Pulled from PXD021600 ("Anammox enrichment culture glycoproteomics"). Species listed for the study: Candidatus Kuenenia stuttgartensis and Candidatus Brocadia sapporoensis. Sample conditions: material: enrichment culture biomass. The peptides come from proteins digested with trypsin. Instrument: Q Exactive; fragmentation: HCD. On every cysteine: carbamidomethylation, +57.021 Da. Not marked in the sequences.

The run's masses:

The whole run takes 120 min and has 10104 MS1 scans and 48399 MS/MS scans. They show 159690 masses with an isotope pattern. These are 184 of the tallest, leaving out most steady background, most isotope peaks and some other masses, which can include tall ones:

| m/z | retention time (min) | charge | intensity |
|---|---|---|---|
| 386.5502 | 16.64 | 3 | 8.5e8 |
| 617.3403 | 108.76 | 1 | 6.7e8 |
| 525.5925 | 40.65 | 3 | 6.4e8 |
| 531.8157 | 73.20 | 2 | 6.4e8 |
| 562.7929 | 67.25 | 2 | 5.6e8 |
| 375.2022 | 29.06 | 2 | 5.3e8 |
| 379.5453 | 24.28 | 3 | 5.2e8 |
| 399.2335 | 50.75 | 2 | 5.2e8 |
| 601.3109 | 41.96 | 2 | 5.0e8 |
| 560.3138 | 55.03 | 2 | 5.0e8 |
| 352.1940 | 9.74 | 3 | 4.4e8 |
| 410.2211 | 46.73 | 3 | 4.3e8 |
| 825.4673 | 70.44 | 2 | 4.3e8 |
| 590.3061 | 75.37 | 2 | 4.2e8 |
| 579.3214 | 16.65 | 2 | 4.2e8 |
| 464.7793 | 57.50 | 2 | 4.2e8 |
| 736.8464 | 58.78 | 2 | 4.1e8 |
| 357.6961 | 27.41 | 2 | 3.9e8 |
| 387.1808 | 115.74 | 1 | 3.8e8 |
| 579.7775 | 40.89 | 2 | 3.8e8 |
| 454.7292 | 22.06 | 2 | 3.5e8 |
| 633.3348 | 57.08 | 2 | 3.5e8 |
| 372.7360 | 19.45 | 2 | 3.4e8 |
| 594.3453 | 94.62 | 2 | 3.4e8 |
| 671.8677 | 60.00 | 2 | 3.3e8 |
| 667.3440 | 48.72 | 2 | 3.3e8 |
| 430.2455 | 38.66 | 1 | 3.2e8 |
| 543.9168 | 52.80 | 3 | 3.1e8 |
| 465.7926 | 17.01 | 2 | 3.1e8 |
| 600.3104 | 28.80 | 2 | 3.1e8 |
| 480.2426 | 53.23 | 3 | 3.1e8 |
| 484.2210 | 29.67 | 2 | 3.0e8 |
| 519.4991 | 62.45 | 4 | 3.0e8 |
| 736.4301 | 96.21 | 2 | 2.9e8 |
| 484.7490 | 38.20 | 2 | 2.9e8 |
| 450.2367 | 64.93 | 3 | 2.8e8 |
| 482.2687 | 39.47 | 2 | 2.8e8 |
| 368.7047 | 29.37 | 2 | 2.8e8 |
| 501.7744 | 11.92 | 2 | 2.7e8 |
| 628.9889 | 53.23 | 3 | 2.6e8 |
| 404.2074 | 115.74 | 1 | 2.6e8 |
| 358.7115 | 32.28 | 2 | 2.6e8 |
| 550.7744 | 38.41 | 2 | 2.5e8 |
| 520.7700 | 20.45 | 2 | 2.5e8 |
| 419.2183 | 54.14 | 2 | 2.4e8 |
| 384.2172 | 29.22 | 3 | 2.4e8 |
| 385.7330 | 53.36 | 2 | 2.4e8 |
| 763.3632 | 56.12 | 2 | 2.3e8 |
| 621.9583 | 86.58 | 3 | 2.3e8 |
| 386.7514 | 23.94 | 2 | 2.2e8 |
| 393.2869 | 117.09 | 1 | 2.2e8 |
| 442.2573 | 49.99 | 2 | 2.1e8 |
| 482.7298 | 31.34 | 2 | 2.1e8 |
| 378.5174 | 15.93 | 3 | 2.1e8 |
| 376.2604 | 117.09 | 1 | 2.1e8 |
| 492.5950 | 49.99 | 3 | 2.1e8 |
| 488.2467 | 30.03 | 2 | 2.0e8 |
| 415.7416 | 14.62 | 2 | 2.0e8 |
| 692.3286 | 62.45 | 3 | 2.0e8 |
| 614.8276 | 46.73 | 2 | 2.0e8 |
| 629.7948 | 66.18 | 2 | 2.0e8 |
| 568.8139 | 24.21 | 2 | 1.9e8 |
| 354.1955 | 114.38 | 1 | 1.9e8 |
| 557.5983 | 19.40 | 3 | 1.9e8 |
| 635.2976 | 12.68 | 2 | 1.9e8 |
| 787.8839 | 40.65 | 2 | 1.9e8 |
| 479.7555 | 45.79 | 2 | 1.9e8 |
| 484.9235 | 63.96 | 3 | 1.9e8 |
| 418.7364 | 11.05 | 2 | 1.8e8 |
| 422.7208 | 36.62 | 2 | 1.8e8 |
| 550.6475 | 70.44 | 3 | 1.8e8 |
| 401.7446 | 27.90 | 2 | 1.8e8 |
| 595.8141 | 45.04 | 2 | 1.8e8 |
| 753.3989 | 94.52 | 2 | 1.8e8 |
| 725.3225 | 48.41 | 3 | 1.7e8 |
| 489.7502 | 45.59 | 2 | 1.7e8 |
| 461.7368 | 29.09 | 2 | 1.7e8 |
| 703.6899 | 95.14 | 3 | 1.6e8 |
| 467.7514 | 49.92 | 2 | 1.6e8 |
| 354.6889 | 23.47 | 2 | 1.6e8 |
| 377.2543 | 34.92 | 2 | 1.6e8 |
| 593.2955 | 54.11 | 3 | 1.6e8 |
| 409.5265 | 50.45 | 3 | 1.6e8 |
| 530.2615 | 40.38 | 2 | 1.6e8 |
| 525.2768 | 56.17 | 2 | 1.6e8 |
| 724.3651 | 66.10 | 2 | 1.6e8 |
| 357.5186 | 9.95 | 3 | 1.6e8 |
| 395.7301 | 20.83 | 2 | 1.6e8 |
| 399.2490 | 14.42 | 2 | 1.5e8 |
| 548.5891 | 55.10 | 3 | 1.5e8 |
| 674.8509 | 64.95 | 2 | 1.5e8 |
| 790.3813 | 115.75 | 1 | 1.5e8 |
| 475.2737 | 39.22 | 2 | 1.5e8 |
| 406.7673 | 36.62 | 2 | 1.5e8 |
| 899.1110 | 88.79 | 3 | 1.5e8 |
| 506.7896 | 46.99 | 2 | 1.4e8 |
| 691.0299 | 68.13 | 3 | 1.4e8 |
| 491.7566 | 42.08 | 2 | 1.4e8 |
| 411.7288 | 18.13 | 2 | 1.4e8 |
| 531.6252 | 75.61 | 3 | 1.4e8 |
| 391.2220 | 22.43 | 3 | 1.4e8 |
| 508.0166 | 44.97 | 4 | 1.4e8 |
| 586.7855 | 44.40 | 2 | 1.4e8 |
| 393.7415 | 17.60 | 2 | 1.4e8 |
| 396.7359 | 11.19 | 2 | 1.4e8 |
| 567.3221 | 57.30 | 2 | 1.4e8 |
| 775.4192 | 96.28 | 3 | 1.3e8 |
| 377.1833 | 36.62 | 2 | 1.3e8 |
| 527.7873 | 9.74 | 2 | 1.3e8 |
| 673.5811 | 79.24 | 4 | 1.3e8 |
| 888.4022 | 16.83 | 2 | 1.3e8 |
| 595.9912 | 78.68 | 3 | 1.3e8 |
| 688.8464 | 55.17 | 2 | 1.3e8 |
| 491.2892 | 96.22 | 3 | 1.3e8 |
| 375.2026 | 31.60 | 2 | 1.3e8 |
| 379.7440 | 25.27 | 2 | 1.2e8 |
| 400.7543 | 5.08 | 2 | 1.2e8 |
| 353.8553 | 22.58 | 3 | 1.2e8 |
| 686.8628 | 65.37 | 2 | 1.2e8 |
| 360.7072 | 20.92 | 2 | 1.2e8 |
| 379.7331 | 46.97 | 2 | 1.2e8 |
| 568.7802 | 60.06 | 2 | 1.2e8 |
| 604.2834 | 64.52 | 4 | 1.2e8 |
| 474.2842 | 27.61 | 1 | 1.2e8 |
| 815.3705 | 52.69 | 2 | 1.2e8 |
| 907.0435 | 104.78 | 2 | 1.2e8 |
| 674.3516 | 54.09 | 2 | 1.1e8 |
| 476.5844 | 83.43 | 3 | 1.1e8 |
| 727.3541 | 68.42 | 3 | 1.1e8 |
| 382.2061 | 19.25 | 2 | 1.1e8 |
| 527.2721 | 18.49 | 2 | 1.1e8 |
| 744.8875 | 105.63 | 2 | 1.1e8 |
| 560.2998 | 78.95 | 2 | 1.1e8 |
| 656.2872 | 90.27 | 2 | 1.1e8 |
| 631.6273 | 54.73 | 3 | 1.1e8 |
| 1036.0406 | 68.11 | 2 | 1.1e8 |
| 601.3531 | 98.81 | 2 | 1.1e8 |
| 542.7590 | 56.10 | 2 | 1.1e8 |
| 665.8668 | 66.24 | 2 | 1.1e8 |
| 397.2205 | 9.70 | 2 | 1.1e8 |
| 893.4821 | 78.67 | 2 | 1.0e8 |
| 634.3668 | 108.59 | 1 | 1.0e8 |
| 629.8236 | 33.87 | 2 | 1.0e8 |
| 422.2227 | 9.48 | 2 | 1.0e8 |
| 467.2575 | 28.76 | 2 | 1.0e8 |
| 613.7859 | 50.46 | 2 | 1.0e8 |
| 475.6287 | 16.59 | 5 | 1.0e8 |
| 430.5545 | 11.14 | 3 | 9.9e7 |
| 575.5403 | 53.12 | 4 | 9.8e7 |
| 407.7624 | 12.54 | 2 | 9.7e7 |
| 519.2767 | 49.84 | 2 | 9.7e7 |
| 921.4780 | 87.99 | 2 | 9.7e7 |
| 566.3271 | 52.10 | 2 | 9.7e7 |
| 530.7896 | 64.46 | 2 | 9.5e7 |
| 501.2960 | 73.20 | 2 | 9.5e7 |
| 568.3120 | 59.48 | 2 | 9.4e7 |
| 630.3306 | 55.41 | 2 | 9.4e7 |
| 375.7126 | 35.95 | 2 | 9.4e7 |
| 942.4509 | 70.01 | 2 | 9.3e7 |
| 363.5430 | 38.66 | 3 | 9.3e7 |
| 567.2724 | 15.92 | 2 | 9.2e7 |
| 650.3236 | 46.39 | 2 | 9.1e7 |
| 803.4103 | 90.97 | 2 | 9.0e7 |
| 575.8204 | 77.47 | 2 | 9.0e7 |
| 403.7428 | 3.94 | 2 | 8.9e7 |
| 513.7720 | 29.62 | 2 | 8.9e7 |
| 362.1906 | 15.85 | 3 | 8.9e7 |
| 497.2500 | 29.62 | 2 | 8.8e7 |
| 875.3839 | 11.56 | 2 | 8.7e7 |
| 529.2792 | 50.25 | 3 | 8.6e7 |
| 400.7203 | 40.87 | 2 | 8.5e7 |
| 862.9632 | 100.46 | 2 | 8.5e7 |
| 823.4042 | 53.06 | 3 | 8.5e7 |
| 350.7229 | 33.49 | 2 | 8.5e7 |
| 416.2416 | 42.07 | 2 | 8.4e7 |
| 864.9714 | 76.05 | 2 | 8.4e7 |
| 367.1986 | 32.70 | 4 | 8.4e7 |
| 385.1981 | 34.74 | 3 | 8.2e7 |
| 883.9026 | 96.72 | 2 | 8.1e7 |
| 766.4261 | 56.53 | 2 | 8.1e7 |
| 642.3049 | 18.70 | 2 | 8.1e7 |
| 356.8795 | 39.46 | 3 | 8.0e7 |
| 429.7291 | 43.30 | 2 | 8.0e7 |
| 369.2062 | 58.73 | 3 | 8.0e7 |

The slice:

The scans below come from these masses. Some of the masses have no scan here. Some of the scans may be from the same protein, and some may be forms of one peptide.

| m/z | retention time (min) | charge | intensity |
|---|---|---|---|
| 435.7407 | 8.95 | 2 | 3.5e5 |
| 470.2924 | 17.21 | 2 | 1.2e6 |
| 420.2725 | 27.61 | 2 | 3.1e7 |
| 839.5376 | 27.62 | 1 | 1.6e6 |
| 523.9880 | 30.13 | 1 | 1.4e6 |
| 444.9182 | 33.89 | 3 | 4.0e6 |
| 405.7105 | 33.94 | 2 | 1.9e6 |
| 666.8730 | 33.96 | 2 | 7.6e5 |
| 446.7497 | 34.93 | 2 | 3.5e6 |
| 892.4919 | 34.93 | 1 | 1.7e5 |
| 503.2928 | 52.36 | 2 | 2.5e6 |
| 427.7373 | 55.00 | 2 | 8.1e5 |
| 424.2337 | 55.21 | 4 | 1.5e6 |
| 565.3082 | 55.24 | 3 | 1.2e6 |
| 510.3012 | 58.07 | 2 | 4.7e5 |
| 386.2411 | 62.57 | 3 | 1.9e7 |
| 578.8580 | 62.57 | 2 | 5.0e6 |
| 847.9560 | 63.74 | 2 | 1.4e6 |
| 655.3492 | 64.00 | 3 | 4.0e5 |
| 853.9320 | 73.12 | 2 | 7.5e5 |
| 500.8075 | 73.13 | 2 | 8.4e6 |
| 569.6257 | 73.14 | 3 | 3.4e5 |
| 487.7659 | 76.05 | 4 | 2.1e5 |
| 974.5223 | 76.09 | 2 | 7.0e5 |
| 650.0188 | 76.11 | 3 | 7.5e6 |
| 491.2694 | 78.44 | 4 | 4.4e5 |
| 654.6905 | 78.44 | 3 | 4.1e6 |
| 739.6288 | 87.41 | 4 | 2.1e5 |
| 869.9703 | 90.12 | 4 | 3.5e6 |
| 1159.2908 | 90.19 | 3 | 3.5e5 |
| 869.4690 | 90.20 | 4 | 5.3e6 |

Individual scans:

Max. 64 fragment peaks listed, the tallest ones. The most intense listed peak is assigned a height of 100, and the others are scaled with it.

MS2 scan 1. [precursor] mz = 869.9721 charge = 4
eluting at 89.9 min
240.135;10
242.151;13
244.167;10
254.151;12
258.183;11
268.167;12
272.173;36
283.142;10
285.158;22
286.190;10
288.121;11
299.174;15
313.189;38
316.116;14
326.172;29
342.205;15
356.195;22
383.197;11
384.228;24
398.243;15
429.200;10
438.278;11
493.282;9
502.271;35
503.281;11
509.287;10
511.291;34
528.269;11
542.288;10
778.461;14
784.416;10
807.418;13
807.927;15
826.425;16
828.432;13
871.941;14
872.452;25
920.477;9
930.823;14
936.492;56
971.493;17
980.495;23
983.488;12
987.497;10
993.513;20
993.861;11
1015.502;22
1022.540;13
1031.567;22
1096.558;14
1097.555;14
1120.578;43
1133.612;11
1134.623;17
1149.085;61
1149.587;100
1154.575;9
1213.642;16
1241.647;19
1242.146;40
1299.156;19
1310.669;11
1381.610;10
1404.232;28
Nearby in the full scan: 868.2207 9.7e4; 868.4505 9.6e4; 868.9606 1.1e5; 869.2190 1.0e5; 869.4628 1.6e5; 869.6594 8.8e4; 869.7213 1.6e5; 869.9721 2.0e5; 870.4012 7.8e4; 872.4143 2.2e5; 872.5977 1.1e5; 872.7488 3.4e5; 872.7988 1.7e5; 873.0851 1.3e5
Peaks accounted for:
242.151 int(ALG)
268.167 int(GLP)
285.158 int(VNA)
288.121 int(ATD)
299.174 int(NAL)
313.189 b3
326.172 int(PID)
356.195 int(NALG)
383.197 int(PIDG)
384.228 b4
398.243 int(VNAL)
511.291 int(PIDGK)
807.418 y14++
871.941 y15++
936.492 y26+++
971.493 y9
1015.502 y18++
1120.578 y20++
1149.085 y21++
1149.587 y21++ iso1
1213.642 y11
1241.647 y23++
1242.146 y23++ iso1
1299.156 y24++
1310.669 y12
1404.232 y26++
ID: VVNALGLPIDGKGPIATDEFRPIEGNSPNVVER selected as M+3
Est. probability: 90%
From: ATP synthase subunit alpha (atpA, Q1Q3H2, Kuenenia stuttgartiensis)

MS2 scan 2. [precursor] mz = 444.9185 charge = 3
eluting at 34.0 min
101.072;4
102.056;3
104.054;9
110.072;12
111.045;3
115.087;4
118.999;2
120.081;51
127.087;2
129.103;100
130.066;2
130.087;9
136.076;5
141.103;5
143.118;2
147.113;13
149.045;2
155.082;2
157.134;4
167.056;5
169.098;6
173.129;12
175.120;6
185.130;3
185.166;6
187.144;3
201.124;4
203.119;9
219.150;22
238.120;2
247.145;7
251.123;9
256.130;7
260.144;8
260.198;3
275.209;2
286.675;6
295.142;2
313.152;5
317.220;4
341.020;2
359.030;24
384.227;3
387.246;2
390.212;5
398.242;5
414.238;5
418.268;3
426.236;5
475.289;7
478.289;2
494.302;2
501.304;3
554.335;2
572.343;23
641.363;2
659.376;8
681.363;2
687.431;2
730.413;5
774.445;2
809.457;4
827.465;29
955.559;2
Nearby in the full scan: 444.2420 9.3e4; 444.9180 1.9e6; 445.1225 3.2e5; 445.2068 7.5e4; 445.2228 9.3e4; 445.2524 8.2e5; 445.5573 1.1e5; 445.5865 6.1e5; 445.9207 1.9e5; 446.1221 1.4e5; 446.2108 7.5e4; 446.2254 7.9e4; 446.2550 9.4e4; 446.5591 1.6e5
Peaks accounted for:
104.054 imm(M)
120.081 imm(F)
127.087 int(PG-CO)
129.103 y1-H2O
130.087 y1-NH3
141.103 int(PA-CO)
147.113 y1
155.082 int(PG)
169.098 int(PA)
201.124 y4-NH3++
219.150 a2
238.120 int(PAS-H2O)
247.145 b2
256.130 int(PAS)
260.144 int(MK)
260.198 y2
286.675 y6++
313.152 int(ASPG)
317.220 y3
384.227 int(KPAS)
414.238 y9++
418.268 y4
426.236 int(PGTGI)
475.289 y5
478.289 y10++
554.335 y6-H2O
572.343 y6
641.363 y7-H2O
659.376 y7
730.413 y8
809.457 y9-H2O
827.465 y9
955.559 y10
ID: VFMKPASPGTGIK
Est. probability: 99%
From: Small ribosomal subunit protein uS5 (rpsE, Q1Q159, Kuenenia stuttgartiensis)

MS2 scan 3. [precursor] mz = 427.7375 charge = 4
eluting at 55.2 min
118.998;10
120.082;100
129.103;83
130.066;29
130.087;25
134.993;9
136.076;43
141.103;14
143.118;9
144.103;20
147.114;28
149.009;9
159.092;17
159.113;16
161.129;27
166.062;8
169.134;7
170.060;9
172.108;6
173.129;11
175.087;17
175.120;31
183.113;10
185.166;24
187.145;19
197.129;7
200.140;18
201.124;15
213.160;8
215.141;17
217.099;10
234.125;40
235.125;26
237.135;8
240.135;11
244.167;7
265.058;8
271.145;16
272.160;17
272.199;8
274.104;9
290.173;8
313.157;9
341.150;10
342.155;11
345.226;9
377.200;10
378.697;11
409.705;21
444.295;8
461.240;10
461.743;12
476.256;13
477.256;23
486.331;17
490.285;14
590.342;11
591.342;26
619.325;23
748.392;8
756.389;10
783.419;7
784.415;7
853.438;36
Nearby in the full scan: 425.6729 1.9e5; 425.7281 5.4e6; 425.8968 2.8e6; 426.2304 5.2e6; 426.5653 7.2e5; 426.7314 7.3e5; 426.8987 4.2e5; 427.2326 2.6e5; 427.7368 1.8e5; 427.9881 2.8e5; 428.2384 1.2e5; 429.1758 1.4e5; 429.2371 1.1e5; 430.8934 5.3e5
Peaks accounted for: nothing assigned
ID: unassigned

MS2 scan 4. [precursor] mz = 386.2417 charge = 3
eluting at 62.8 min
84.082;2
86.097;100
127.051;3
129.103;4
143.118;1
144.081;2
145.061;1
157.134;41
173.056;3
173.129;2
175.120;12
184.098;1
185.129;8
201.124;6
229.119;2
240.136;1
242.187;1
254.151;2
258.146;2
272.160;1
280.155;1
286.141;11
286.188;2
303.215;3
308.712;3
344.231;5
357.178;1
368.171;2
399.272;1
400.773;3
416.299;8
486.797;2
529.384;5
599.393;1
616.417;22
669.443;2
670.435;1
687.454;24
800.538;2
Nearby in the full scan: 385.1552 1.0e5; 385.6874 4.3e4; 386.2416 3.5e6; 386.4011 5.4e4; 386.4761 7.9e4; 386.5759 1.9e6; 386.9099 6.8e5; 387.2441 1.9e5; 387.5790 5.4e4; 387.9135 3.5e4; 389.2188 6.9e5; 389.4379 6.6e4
Peaks accounted for:
84.082 imm(K-NH3)
86.097 imm(L/I)
145.061 int(GD-CO)
157.134 a2
173.056 int(GD)
173.129 int(SI-CO)
175.120 y1
185.129 b2
201.124 int(SI)
229.119 int(DI)
242.187 int(IK)
254.151 int(IAS-H2O)
272.160 int(IAS)
286.141 int(LGD)
286.188 y2-NH3
303.215 y2
308.712 y5++
344.231 y6++
357.178 b4
399.272 y3-NH3
400.773 y7++
416.299 y3
486.797 y9++
529.384 y4
599.393 y5-NH3
616.417 y5
669.443 y6-H2O
687.454 y6
800.538 y7
ID: ALGDIASIIKR
Est. probability: 99%
From: ATP synthase subunit alpha (atpA, Q1Q3H2, Kuenenia stuttgartiensis)

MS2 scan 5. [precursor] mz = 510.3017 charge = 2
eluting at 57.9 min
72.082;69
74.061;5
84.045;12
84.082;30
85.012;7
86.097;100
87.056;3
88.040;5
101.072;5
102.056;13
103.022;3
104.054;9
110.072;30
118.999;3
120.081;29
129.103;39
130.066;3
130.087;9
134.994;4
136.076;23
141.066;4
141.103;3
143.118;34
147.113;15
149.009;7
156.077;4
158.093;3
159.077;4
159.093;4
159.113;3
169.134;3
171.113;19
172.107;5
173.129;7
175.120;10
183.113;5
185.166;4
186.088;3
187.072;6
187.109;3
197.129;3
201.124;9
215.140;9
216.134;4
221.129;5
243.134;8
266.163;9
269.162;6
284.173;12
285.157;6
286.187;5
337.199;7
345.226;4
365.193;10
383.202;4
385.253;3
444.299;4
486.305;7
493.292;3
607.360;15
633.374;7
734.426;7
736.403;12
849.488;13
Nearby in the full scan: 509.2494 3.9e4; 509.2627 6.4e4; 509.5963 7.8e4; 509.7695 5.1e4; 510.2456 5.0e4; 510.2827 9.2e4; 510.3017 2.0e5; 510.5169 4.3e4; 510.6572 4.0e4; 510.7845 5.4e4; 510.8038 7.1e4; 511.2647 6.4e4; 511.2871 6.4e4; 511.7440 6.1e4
Peaks accounted for: nothing assigned
ID: unassigned

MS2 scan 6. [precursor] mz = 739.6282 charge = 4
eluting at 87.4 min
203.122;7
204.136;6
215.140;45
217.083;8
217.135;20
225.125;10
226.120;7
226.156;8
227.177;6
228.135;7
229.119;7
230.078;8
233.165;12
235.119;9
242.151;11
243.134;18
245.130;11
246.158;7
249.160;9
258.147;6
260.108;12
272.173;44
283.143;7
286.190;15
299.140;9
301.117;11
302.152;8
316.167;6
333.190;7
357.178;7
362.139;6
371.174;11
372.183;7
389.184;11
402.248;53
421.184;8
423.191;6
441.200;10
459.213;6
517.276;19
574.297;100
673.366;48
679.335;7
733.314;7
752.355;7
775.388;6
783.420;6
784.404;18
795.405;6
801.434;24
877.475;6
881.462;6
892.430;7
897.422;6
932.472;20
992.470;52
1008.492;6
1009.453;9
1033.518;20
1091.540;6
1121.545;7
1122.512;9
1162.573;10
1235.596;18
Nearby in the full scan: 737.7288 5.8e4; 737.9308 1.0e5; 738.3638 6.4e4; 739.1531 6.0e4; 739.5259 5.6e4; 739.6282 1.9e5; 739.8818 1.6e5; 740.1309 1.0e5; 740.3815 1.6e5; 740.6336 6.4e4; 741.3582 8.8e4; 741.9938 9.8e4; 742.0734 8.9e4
Peaks accounted for:
215.140 a2
217.083 int(ES)
225.125 b2-H2O
228.135 int(QV)
230.078 int(GDG)
243.134 b2
246.158 y2
258.147 int(EK)
260.108 int(MQ)
357.178 int(LEN)
372.183 b3
402.248 y4
441.200 b4-H2O
459.213 b4
517.276 y5
574.297 y6
673.366 y7
733.314 b6-H2O
783.420 y8-H2O
784.404 y8-NH3
801.434 y8
881.462 b15++
932.472 y9
1121.545 b9
ID: EIESYEEKLKLENVGYVMQVGDGVAR
Est. probability: 90%
From: ATP synthase subunit alpha (atpA, Q1Q3H2, Kuenenia stuttgartiensis)

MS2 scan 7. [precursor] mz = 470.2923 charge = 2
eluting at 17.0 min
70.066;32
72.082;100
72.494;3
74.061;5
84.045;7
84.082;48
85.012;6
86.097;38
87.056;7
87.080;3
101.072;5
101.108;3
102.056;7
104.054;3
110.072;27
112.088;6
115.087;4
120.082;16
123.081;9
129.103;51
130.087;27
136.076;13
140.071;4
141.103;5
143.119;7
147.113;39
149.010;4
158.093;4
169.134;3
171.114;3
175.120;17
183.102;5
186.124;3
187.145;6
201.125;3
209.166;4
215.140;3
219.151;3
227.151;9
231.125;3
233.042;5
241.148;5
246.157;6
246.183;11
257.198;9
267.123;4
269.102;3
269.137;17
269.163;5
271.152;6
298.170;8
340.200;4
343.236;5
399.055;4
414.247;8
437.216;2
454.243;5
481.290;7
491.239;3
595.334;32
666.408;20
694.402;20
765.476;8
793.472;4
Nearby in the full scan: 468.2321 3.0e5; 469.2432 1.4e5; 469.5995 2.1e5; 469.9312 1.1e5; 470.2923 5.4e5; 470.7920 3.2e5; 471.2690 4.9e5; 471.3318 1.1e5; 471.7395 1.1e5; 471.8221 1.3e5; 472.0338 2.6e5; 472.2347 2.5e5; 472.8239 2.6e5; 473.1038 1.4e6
Peaks accounted for:
70.066 imm(P)
72.082 imm(V)
84.082 imm(K-NH3)
86.097 imm(L/I)
87.056 imm(N)
101.108 imm(K)
112.088 imm(R-NH3)
129.103 y1-H2O
130.087 y1-NH3
147.113 y1
241.148 b4++
246.183 y2
271.152 b2
298.170 b5++
481.290 b4
595.334 b5
666.408 a6
694.402 b6
765.476 a7
793.472 b7
ID: RNPLNVVK
Est. probability: 95%
From: Small ribosomal subunit protein uS5 (rpsE, Q1Q159, Kuenenia stuttgartiensis)

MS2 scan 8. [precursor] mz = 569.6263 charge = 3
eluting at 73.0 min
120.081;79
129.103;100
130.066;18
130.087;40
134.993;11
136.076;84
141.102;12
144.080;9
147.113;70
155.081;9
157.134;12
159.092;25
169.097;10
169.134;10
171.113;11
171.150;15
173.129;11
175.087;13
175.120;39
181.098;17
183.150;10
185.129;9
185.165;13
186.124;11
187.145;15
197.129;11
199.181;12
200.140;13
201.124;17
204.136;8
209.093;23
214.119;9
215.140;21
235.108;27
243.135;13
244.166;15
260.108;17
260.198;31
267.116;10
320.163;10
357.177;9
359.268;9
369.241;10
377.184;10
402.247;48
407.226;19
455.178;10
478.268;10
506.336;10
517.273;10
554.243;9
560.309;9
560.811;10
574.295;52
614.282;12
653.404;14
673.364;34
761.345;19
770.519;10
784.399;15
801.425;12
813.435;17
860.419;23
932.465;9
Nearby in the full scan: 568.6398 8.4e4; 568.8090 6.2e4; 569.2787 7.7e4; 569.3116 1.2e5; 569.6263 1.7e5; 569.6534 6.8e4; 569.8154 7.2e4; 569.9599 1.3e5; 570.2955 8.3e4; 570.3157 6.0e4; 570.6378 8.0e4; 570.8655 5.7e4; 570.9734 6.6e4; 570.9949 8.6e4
Compared with scan 6, this peptide measures about 1248.63 Da lighter. Recurring here: scan 6's y4, y5, y6, y7, y8 and y9.
Peaks accounted for:
136.076 imm(Y)
175.120 y1
215.140 a2
243.135 b2
320.163 int(VGY)
357.177 b3
402.247 y4
517.273 y5
574.295 y6
673.364 y7
784.399 y8-NH3
801.425 y8
932.465 y9
ID: LENVGYVMQVGDGVAR
Est. probability: 99%
From: ATP synthase subunit alpha (atpA, Q1Q3H2, Kuenenia stuttgartiensis)

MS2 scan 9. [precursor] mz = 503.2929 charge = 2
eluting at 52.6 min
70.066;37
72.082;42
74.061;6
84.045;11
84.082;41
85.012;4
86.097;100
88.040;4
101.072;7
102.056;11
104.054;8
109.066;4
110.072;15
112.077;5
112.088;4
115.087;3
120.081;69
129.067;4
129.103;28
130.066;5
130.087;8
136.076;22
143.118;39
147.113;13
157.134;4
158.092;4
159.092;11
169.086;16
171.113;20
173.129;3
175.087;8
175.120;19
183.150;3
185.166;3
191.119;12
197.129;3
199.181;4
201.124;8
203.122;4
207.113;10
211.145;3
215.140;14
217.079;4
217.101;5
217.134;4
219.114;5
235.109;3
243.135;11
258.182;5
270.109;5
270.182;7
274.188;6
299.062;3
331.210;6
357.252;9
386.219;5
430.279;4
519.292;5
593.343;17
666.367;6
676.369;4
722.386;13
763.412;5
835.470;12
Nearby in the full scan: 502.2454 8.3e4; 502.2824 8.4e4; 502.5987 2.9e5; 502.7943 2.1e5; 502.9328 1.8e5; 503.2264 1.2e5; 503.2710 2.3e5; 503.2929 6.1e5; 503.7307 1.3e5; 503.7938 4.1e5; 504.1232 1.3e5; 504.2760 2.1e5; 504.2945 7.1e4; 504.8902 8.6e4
Peaks accounted for:
72.082 imm(V)
84.045 imm(E-H2O)
86.097 imm(L/I)
102.056 imm(E)
112.088 imm(R-NH3)
136.076 imm(Y)
143.118 a2
158.092 y1-NH3
171.113 b2
175.120 y1
274.188 y2
331.210 y3
430.279 y4
593.343 y5
722.386 y6
835.470 y7
ID: AVLEYVGVR
Est. probability: 99%
From: Small ribosomal subunit protein uS5 (rpsE, Q1Q159, Kuenenia stuttgartiensis)

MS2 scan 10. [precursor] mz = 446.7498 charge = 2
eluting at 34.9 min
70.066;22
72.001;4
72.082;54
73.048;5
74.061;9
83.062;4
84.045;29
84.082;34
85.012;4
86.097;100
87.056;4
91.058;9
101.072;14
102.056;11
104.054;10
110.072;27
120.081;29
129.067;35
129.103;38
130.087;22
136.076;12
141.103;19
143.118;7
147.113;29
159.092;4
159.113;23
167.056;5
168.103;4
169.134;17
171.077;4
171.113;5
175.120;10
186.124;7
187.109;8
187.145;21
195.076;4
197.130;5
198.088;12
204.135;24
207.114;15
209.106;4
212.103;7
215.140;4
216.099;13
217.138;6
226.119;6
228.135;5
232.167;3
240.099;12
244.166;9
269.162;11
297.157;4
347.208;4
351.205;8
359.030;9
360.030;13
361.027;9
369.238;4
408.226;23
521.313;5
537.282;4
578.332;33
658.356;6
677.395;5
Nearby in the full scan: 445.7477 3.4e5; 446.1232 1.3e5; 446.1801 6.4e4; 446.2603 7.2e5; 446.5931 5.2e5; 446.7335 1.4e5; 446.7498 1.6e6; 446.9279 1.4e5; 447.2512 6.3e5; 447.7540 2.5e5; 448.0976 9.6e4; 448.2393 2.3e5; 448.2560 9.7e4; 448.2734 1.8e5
Peaks accounted for:
72.082 imm(V)
84.082 imm(K-NH3)
86.097 imm(L/I)
101.072 a2
120.081 imm(F)
129.067 b2
129.103 y1-H2O
130.087 y1-NH3
143.118 int(GI-CO)
147.113 y1
171.113 int(GI)
186.124 y2-H2O
187.109 y2-NH3
198.088 b3-H2O
204.135 y2
216.099 b3
228.135 int(GIG)
297.157 b4-H2O
351.205 y3
408.226 y4
521.313 y5
578.332 y6
677.395 y7
ID: AGSVGIGFGK
Est. probability: 99%
From: Small ribosomal subunit protein uS5 (rpsE, Q1Q159, Kuenenia stuttgartiensis)

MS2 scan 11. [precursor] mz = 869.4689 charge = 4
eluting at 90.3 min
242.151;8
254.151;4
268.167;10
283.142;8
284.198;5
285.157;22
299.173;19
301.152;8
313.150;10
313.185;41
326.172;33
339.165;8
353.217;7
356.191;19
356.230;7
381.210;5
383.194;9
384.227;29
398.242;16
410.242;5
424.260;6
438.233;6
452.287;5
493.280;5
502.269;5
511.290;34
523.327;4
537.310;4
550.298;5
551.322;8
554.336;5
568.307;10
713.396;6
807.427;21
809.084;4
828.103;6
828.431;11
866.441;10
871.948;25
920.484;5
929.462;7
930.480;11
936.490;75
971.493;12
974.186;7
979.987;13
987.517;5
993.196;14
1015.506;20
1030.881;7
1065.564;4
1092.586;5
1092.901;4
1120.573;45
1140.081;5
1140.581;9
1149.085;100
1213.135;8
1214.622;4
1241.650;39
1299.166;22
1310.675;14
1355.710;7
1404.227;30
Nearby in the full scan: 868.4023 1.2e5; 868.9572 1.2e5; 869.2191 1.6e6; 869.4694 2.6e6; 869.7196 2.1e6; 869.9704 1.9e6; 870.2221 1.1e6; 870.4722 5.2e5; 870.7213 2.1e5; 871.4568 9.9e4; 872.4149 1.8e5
Peaks accounted for:
242.151 int(ALG)
268.167 int(GLP)
284.198 int(LGL)
285.157 int(VNA)
299.173 int(NAL)
301.152 int(DGK)
313.185 b3
326.172 int(PID)
356.230 a4
383.194 int(PIDG)
384.227 b4
398.242 int(VNAL)
410.242 int(PNVV)
511.290 int(PIDGK)
537.310 b6-NH3
554.336 b6
713.396 y6
807.427 y14++
809.084 y22+++
828.103 y23+++
828.431 y23+++ iso1
866.441 y24+++
871.948 y15++
929.462 y16++
936.490 y26+++
971.493 y9
974.186 y27+++
979.987 y17++
993.196 y28+++
1015.506 y18++
1030.881 y29+++
1092.586 y31+++
1120.573 y20++
1140.081 y21-H2O++
1140.581 y21-NH3++
1149.085 y21++
1213.135 y22++
1241.650 y23++
1299.166 y24++
1310.675 y12
1355.710 y25++
1404.227 y26++
ID: VVNALGLPIDGKGPIATDEFRPIEGNSPNVVER selected as M+1
Est. probability: 99%
From: ATP synthase subunit alpha (atpA, Q1Q3H2, Kuenenia stuttgartiensis)

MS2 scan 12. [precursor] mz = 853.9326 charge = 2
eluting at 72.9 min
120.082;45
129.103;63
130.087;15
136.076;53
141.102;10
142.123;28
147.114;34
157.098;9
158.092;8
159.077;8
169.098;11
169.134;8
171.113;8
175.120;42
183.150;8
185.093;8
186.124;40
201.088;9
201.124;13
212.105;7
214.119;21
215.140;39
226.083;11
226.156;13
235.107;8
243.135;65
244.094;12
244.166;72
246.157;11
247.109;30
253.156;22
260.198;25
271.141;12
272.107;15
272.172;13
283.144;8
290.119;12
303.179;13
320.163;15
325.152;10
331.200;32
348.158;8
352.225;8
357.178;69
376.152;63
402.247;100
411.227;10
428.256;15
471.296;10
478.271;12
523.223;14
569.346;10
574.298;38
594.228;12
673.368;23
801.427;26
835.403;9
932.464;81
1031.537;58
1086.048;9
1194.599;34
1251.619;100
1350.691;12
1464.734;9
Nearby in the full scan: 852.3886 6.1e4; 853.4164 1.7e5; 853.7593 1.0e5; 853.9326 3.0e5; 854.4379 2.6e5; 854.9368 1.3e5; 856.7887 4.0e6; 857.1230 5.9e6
The same neutral mass as scan 8, in a different charge state and at about the same time. The peaks in common include scan 8's b2, b3, y1, y4, y6, y7, y8 and y9.
Peaks accounted for:
129.103 int(VG-CO)
136.076 imm(Y)
157.098 int(VG)
158.092 y1-NH3
171.113 int(VA)
175.120 y1
186.124 int(NV-CO)
214.119 int(NV)
215.140 a2
226.083 int(EN-H2O)
243.135 b2
244.094 int(EN)
246.157 y2
271.141 int(NVG)
320.163 int(VGY)
357.178 b3
402.247 y4
574.298 y6
673.368 y7
801.427 y8
932.464 y9
1031.537 y10
1194.599 y11
1251.619 y12
1350.691 y13
1464.734 y14
ID: LENVGYVMQVGDGVAR
Est. probability: 99%
From: ATP synthase subunit alpha (atpA, Q1Q3H2, Kuenenia stuttgartiensis)

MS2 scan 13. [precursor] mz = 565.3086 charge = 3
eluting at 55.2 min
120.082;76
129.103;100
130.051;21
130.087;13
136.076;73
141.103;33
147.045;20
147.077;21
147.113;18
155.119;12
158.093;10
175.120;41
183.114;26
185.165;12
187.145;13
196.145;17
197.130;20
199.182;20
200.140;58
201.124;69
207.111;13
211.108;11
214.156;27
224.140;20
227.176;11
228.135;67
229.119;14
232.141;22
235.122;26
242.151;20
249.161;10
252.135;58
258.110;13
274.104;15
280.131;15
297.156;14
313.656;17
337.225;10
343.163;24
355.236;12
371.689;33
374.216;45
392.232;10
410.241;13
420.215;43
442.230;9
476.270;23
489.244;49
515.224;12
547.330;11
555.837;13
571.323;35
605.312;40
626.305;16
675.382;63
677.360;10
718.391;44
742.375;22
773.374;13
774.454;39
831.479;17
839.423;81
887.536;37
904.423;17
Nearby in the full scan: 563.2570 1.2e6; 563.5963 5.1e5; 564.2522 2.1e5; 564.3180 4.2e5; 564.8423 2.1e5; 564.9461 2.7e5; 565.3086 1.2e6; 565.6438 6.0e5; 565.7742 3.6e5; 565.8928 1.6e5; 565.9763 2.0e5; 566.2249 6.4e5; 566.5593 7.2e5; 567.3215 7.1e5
Peaks accounted for:
158.093 y1-NH3
175.120 y1
200.140 a2
211.108 b2-NH3
228.135 b2
232.141 y2
274.104 int(GDT)
371.689 y6++
420.215 y7++
476.270 y4
605.312 y5
677.360 y12++
742.375 y6
839.423 y7
ID: INLKGDTIPHEIMGR
Est. probability: 99%
From: Small ribosomal subunit protein uS5 (rpsE, Q1Q159, Kuenenia stuttgartiensis)

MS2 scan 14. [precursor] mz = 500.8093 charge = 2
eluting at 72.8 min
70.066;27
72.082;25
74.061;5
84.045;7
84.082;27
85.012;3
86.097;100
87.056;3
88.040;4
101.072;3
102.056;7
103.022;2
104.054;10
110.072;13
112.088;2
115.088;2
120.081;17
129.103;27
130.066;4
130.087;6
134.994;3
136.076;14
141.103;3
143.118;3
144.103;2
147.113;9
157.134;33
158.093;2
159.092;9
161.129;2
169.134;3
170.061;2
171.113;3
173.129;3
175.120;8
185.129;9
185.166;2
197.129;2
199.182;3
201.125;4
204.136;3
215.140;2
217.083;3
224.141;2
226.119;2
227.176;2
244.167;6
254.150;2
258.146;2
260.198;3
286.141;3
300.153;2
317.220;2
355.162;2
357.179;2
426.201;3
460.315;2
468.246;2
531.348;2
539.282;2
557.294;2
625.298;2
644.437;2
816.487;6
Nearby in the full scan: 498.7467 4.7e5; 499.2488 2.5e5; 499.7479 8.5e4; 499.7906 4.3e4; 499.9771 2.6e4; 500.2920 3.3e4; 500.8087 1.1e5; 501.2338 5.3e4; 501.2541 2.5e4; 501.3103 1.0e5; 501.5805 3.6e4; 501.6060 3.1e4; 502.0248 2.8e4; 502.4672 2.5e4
Against scan 4, this peptide measures about 156.10 Da lighter. The peaks in common include scan 4's b2 and b4. Shifted by that mass: that scan's y2 to 147.113 (y1 here), y3 to 260.198 (y2 here), y5 to 460.315 (y4 here), y6 to 531.348 (y5 here), y7 to 644.437 (y6 here).
Peaks accounted for:
84.082 imm(K-NH3)
86.097 imm(L/I)
88.040 imm(D)
129.103 y1-H2O
130.087 y1-NH3
147.113 y1
157.134 a2
185.129 b2
224.141 b3-H2O
260.198 y2
286.141 int(LGD)
357.179 b4
460.315 y4
531.348 y5
644.437 y6
816.487 y8
ID: ALGDIASIIK
Est. probability: 99%
From: ATP synthase subunit alpha (atpA, Q1Q3H2, Kuenenia stuttgartiensis)

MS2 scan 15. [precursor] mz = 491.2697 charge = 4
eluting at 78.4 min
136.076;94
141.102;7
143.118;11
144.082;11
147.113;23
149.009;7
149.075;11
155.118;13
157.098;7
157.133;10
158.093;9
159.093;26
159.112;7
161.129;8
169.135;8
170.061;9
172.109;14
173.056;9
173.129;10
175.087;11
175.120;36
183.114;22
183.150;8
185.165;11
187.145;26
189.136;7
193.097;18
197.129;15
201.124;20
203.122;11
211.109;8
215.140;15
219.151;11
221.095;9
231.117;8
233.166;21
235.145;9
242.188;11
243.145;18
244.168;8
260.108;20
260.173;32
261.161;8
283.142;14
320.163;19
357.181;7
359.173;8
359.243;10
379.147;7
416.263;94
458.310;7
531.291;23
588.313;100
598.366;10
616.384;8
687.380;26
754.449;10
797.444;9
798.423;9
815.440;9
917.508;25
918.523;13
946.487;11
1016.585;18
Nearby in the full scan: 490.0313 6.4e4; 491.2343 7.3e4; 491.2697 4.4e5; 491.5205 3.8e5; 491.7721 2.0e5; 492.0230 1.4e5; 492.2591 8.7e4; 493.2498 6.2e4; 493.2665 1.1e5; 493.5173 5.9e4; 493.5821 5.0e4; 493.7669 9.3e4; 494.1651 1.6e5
Peaks accounted for:
136.076 imm(Y)
157.098 int(VG)
169.135 b3-H2O++
172.109 y1-NH3
173.056 int(GD)
189.136 y1
193.097 int(GY-CO)
203.122 int(VM-CO)
221.095 int(GY)
231.117 int(VM)
242.188 b2
243.145 y2-NH3
260.108 int(MQ)
260.173 y2
320.163 int(VGY)
357.181 int(LEN)
359.243 y3
416.263 y4
531.291 y5
588.313 y6
598.366 b5
687.380 y7
754.449 b7
798.423 y8-NH3
815.440 y8
917.508 b8
946.487 y9
1016.585 b9
ID: LKLENVGYVMQVGDGVAR(me)
Est. probability: 85%
From: ATP synthase subunit alpha (atpA, Q1Q3H2, Kuenenia stuttgartiensis)

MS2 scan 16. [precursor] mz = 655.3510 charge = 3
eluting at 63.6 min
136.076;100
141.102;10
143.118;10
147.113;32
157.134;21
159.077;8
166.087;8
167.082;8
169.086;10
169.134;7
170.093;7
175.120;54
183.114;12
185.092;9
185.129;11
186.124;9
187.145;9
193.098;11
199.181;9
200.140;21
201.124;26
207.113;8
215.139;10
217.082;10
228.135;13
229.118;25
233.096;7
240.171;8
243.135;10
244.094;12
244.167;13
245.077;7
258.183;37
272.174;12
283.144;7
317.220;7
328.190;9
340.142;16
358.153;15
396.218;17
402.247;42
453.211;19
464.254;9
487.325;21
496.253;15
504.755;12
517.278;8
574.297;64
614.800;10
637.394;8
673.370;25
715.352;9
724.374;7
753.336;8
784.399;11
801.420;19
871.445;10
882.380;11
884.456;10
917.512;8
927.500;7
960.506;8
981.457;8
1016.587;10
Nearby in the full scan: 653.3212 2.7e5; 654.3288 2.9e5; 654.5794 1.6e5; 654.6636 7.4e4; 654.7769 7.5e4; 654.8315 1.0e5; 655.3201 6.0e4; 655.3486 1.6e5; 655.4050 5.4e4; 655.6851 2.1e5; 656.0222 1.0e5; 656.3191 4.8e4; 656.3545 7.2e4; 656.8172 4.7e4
Relative to scan 8, this peptide measures about 257.17 Da heavier. Shared peaks include scan 8's y1, y4, y5, y6, y7 and y8.
Peaks accounted for:
136.076 imm(Y)
169.134 b3-H2O++
175.120 y1
228.135 int(GVA)
402.247 y4
517.278 y5
574.297 y6
673.370 y7
724.374 b13++
784.399 y8-NH3
801.420 y8
884.456 y9-CH4SO
917.512 b8
1016.587 b9
ID: LKLENVGYVM(ox)QVGDGVAR
Est. probability: 90%
From: ATP synthase subunit alpha (atpA, Q1Q3H2, Kuenenia stuttgartiensis)

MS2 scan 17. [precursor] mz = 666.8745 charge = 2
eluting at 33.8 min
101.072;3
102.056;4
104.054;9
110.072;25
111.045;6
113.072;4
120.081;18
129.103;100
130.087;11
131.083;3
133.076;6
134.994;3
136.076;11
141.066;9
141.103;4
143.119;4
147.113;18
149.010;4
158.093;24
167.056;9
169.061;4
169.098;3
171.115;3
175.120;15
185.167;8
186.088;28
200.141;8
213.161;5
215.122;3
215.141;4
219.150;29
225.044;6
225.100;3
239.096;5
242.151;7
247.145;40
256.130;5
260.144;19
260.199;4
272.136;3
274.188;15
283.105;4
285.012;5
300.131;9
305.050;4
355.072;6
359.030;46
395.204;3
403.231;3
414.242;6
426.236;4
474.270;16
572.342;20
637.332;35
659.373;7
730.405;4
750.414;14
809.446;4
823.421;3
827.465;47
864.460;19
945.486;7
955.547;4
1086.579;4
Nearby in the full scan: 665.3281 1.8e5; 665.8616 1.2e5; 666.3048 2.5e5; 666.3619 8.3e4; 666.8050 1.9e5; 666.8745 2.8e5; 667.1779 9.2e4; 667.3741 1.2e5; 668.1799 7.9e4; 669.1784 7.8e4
Same neutral mass as scan 2, at another charge and at about the same time. Shared peaks include scan 2's y1, y2, y6, y7, y8, y9, y9++ and y10.
Peaks accounted for:
104.054 imm(M)
120.081 imm(F)
129.103 y1-H2O
130.087 y1-NH3
147.113 y1
219.150 a2
247.145 b2
256.130 int(PAS)
260.199 y2
414.242 y9++
426.236 int(PGTGI)
572.342 y6
659.373 y7
730.405 y8
809.446 y9-H2O
827.465 y9
955.547 y10
1086.579 y11
ID: VFMKPASPGTGIK
Est. probability: 99%
From: Small ribosomal subunit protein uS5 (rpsE, Q1Q159, Kuenenia stuttgartiensis)

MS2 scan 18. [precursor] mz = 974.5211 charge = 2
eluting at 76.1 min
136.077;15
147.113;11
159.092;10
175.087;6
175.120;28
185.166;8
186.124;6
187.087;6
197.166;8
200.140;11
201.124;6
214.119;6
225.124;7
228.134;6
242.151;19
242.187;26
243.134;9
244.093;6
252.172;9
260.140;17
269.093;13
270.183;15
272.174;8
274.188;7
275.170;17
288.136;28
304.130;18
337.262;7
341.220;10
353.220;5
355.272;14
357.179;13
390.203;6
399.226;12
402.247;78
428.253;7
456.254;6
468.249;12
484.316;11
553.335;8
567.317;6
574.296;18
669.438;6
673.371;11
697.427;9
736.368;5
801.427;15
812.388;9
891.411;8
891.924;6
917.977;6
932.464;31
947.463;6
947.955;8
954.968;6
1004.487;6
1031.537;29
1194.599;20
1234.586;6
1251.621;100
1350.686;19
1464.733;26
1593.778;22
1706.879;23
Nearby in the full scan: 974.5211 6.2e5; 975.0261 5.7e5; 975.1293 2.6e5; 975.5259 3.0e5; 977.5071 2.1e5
Relative to scan 15, the neutral mass is about 14.02 Da lighter. The peaks in common include scan 15's b2. Shifted by that mass: that scan's y1 to 175.120, y4 to 402.247, y6 to 574.296, y7 to 673.371, y8 to 801.427.
Peaks accounted for:
136.077 imm(Y)
175.120 y1
186.124 int(NV-CO)
200.140 int(QV-CO)
214.119 int(NV)
225.124 int(LE-H2O)
228.134 int(QV)
242.187 b2
243.134 int(LE)
244.093 int(EN)
337.262 b3-H2O
355.272 b3
357.179 int(LEN)
402.247 y4
484.316 b4
574.296 y6
673.371 y7
697.427 b6
801.427 y8
917.977 y17++
932.464 y9
1031.537 y10
1194.599 y11
1234.586 y12-NH3
1251.621 y12
1350.686 y13
1464.733 y14
1593.778 y15
ID: LKLENVGYVMQVGDGVAR
Est. probability: 99%
From: ATP synthase subunit alpha (atpA, Q1Q3H2, Kuenenia stuttgartiensis)

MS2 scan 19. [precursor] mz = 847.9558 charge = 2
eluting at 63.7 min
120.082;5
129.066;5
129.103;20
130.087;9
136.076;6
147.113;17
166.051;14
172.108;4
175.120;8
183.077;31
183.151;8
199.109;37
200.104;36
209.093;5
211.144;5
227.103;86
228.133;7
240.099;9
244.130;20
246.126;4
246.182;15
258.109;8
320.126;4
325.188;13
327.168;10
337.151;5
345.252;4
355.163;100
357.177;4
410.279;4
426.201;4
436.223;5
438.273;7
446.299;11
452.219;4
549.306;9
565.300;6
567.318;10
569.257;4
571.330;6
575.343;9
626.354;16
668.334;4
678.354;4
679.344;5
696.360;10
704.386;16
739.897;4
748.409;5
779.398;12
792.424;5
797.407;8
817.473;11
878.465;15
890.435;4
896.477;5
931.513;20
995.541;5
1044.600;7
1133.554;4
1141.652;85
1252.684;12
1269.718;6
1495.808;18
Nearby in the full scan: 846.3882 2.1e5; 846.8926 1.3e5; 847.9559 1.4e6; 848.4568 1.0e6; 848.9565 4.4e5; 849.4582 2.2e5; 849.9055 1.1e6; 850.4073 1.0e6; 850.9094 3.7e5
Peaks accounted for:
129.103 y1-H2O
130.087 y1-NH3
147.113 y1
172.108 a2
183.077 b2-NH3
183.151 int(PI-CO)
199.109 int(PE-CO)
200.104 b2
209.093 int(PE-H2O)
211.144 int(PI)
227.103 int(PE)
240.099 int(EQ-H2O)
246.182 y2
258.109 int(EQ)
325.188 int(PIN)
337.151 int(QPE-H2O)
345.252 y3
355.163 int(QPE)
357.177 int(NLE)
426.201 b4
438.273 int(PINL)
446.299 y4
452.219 int(PEQP)
565.300 int(PEQPI)
567.318 int(PINLE)
571.330 y10++
575.343 y5
626.354 y11-H2O++
679.344 int(PEQPIN)
696.360 int(PINLEE)
704.386 y6
739.897 y13-NH3++
748.409 y13++
817.473 y7
931.513 y8
1044.600 y9
1141.652 y10
1252.684 y11-NH3
1269.718 y11
1495.808 y13
ID: AQPEQPINLEETVVK
Est. probability: 99%
From: Small ribosomal subunit protein uS5 (rpsE, Q1Q159, Kuenenia stuttgartiensis)

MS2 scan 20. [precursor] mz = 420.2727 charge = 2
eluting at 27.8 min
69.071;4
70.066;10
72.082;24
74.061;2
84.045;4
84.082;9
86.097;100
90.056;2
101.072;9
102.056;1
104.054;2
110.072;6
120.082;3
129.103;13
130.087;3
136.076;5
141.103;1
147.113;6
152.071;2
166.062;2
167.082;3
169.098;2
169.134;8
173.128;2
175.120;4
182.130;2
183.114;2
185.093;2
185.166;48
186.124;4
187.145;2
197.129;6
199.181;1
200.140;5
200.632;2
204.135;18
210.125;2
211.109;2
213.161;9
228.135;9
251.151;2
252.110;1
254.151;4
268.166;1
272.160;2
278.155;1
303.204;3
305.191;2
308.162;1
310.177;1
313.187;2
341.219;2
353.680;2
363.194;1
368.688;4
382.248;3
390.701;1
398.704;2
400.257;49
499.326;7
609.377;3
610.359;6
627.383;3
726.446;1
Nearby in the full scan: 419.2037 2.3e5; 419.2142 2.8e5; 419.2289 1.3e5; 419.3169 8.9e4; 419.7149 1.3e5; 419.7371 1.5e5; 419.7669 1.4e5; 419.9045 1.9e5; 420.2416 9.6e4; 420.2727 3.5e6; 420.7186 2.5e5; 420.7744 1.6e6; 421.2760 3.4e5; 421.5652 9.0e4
Peaks accounted for:
70.066 imm(P)
72.082 imm(V)
84.045 imm(Q-NH3)
84.082 imm(K-NH3)
86.097 imm(L/I)
101.072 imm(Q)
129.103 y1-H2O
130.087 y1-NH3
147.113 y1
169.134 int(VP-CO)
185.166 a2
186.124 y2-H2O
197.129 int(VP)
200.140 int(VQ-CO)
200.632 y4++
204.135 y2
213.161 b2
228.135 int(VQ)
254.151 int(PVG)
303.204 y3
341.219 b3
382.248 y4-H2O
400.257 y4
499.326 y5
610.359 y6-NH3
627.383 y6
ID: IVQVPVGK
Est. probability: 99%
From: ATP synthase subunit alpha (atpA, Q1Q3H2, Kuenenia stuttgartiensis)

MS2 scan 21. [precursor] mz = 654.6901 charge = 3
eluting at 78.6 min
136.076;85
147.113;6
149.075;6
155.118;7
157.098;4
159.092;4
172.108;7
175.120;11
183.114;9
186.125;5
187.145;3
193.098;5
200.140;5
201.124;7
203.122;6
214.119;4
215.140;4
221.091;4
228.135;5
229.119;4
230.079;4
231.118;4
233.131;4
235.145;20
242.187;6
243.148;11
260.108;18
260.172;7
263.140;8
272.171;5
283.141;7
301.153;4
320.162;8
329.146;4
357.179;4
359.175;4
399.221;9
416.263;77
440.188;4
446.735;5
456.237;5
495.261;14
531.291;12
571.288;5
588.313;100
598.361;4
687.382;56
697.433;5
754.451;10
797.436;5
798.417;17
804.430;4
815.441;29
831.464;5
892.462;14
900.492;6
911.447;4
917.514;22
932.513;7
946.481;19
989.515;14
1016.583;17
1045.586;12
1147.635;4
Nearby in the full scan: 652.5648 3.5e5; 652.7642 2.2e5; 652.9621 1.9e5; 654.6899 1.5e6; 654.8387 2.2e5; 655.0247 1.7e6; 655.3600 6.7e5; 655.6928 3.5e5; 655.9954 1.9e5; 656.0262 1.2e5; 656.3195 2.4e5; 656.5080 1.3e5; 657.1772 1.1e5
The same neutral mass as scan 15, at another charge and at about the same time. Shared peaks include that scan's b9, y2, y4, y5, y6, y7, y8 and y9.
Peaks accounted for:
136.076 imm(Y)
157.098 int(VG)
172.108 y1-NH3
186.125 int(NV-CO)
200.140 int(QV-CO)
203.122 int(VM-CO)
214.119 int(NV)
228.135 int(QV)
230.079 int(GDG)
231.118 int(VM)
235.145 int(YV-CO)
242.187 b2
243.148 y2-NH3
260.108 int(MQ)
260.172 y2
263.140 int(YV)
320.162 int(VGY)
329.146 int(VGDG)
357.179 int(LEN)
359.175 int(VMQ)
399.221 y8-H2O++
416.263 y4
531.291 y5
571.288 y6-NH3
588.313 y6
598.361 b5
687.382 y7
697.433 b6
754.451 b7
797.436 y8-H2O
798.417 y8-NH3
815.441 y8
900.492 b8-NH3
917.514 b8
946.481 y9
1016.583 b9
ID: LKLENVGYVMQVGDGVAR(me)
Est. probability: 80%
From: ATP synthase subunit alpha (atpA, Q1Q3H2, Kuenenia stuttgartiensis), if the peptide is right

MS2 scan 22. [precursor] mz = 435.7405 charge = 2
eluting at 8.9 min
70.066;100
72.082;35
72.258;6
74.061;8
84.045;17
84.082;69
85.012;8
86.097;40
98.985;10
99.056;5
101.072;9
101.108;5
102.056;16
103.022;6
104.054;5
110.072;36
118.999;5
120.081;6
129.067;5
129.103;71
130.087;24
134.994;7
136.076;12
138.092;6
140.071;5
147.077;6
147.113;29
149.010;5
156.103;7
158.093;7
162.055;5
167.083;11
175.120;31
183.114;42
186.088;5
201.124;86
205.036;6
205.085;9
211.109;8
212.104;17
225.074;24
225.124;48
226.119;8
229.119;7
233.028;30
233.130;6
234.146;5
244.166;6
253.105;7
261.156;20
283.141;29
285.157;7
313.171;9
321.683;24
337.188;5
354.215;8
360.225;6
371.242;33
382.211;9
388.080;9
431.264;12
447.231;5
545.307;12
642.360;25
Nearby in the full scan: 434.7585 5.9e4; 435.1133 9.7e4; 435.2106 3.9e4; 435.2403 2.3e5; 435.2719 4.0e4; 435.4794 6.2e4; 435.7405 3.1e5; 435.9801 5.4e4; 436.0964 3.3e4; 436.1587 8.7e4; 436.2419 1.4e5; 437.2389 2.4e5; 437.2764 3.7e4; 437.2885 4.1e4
Peaks accounted for:
70.066 imm(P)
72.082 imm(V)
84.045 imm(E-H2O)
84.082 imm(K-NH3)
101.108 imm(K)
102.056 a1
129.103 y1-H2O
130.087 y1-NH3
147.113 y1
201.124 a2
211.109 b2-H2O
229.119 b2
261.156 y2
283.141 int(PNA)
285.157 int(NAV)
313.171 y6-NH3++
321.683 y6++
360.225 y3
382.211 int(VPNA)
431.264 y4
545.307 y5
642.360 y6
ID: EVPNAVNK
Est. probability: 99%
From: Small ribosomal subunit protein uS5 (rpsE, Q1Q159, Kuenenia stuttgartiensis)

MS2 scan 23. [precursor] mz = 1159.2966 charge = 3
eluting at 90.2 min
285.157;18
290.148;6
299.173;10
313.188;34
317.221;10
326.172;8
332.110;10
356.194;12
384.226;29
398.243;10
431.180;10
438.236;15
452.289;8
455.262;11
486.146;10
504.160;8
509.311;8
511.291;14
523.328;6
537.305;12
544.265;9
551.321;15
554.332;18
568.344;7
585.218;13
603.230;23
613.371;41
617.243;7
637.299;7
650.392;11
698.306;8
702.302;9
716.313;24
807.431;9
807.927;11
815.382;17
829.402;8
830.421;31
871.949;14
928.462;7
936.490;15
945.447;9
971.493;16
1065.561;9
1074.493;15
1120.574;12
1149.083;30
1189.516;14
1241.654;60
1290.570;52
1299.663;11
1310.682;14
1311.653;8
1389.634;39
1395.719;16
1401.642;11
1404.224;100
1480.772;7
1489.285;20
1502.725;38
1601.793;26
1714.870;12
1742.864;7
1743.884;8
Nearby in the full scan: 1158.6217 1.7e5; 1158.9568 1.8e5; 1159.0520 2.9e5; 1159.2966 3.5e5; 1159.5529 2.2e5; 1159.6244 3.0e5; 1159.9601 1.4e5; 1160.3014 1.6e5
Peaks accounted for:
285.157 int(VNA)
299.173 int(NAL)
313.188 b3
326.172 int(PID)
356.194 int(NALG)
384.226 b4
398.243 int(VNAL)
511.291 int(PIDGK)
537.305 b6-NH3
554.332 b6
650.392 b7-NH3
807.431 y14++
807.927 y14++ iso1
871.949 y15++
971.493 y9
1120.574 y20++
1149.083 y21++
1241.654 y23++
1310.682 y12
1395.719 y26-NH3++
1404.224 y26++
1480.772 y28-NH3++
1489.285 y28++
ID: VVNALGLPIDGKGPIATDEFRPIEGNSPNVVER selected as M+2
Est. probability: 90%
From: ATP synthase subunit alpha (atpA, Q1Q3H2, Kuenenia stuttgartiensis)

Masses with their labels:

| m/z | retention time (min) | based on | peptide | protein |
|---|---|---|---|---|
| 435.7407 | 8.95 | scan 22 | EVPNAVNK | rpsE |
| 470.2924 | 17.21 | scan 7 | RNPLNVVK | rpsE |
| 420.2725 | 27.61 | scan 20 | IVQVPVGK | atpA |
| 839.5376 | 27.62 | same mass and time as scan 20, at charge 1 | IVQVPVGK | atpA |
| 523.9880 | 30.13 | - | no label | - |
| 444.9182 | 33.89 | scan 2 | VFMKPASPGTGIK | rpsE |
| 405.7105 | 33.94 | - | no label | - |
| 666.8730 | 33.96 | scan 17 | VFMKPASPGTGIK | rpsE |
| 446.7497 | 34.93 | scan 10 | AGSVGIGFGK | rpsE |
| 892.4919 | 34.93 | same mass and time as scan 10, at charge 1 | AGSVGIGFGK | rpsE |
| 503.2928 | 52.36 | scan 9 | AVLEYVGVR | rpsE |
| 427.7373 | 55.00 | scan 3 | no label | - |
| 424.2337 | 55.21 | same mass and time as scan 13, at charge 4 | INLKGDTIPHEIMGR | rpsE |
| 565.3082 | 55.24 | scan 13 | INLKGDTIPHEIMGR | rpsE |
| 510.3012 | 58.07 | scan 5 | no label | - |
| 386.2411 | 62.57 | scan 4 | ALGDIASIIKR | atpA |
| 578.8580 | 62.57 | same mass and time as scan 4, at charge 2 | ALGDIASIIKR | atpA |
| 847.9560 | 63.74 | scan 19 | AQPEQPINLEETVVK | rpsE |
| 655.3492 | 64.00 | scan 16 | LKLENVGYVM(ox)QVGDGVAR | atpA |
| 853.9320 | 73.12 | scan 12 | LENVGYVMQVGDGVAR | atpA |
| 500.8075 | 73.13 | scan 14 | ALGDIASIIK | atpA |
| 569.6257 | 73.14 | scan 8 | LENVGYVMQVGDGVAR | atpA |
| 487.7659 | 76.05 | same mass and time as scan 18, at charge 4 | LKLENVGYVMQVGDGVAR | atpA |
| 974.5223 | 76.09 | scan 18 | LKLENVGYVMQVGDGVAR | atpA |
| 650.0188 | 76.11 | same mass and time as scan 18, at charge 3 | LKLENVGYVMQVGDGVAR | atpA |
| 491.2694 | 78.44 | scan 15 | LKLENVGYVMQVGDGVAR(me) | atpA |
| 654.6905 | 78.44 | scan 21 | LKLENVGYVMQVGDGVAR(me) (uncertain) | atpA, if the peptide is right |
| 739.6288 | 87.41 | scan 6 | EIESYEEKLKLENVGYVMQVGDGVAR | atpA |
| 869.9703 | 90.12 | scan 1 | VVNALGLPIDGKGPIATDEFRPIEGNSPNVVER selected as M+3 | atpA |
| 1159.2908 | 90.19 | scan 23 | VVNALGLPIDGKGPIATDEFRPIEGNSPNVVER selected as M+2 | atpA |
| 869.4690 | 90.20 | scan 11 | VVNALGLPIDGKGPIATDEFRPIEGNSPNVVER selected as M+1 | atpA |

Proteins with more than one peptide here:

- Scans 1, 4, 6, 8, 11, 12, 14, 15, 16, 18, 20 and 23: 7 peptides of ATP synthase subunit alpha (atpA, Q1Q3H2, Kuenenia stuttgartiensis). These scans cover residues 4-40, 94-101 and 107-139 of its 504 residues. Scan 21 may belong here too.
- Scans 2, 7, 9, 10, 13, 17, 19 and 22: 7 peptides of Small ribosomal subunit protein uS5 (rpsE, Q1Q159, Kuenenia stuttgartiensis). These scans cover residues 2-16, 42-51, 54-61, 73-87, 93-105, 112-120 and 130-137 of its 161 residues.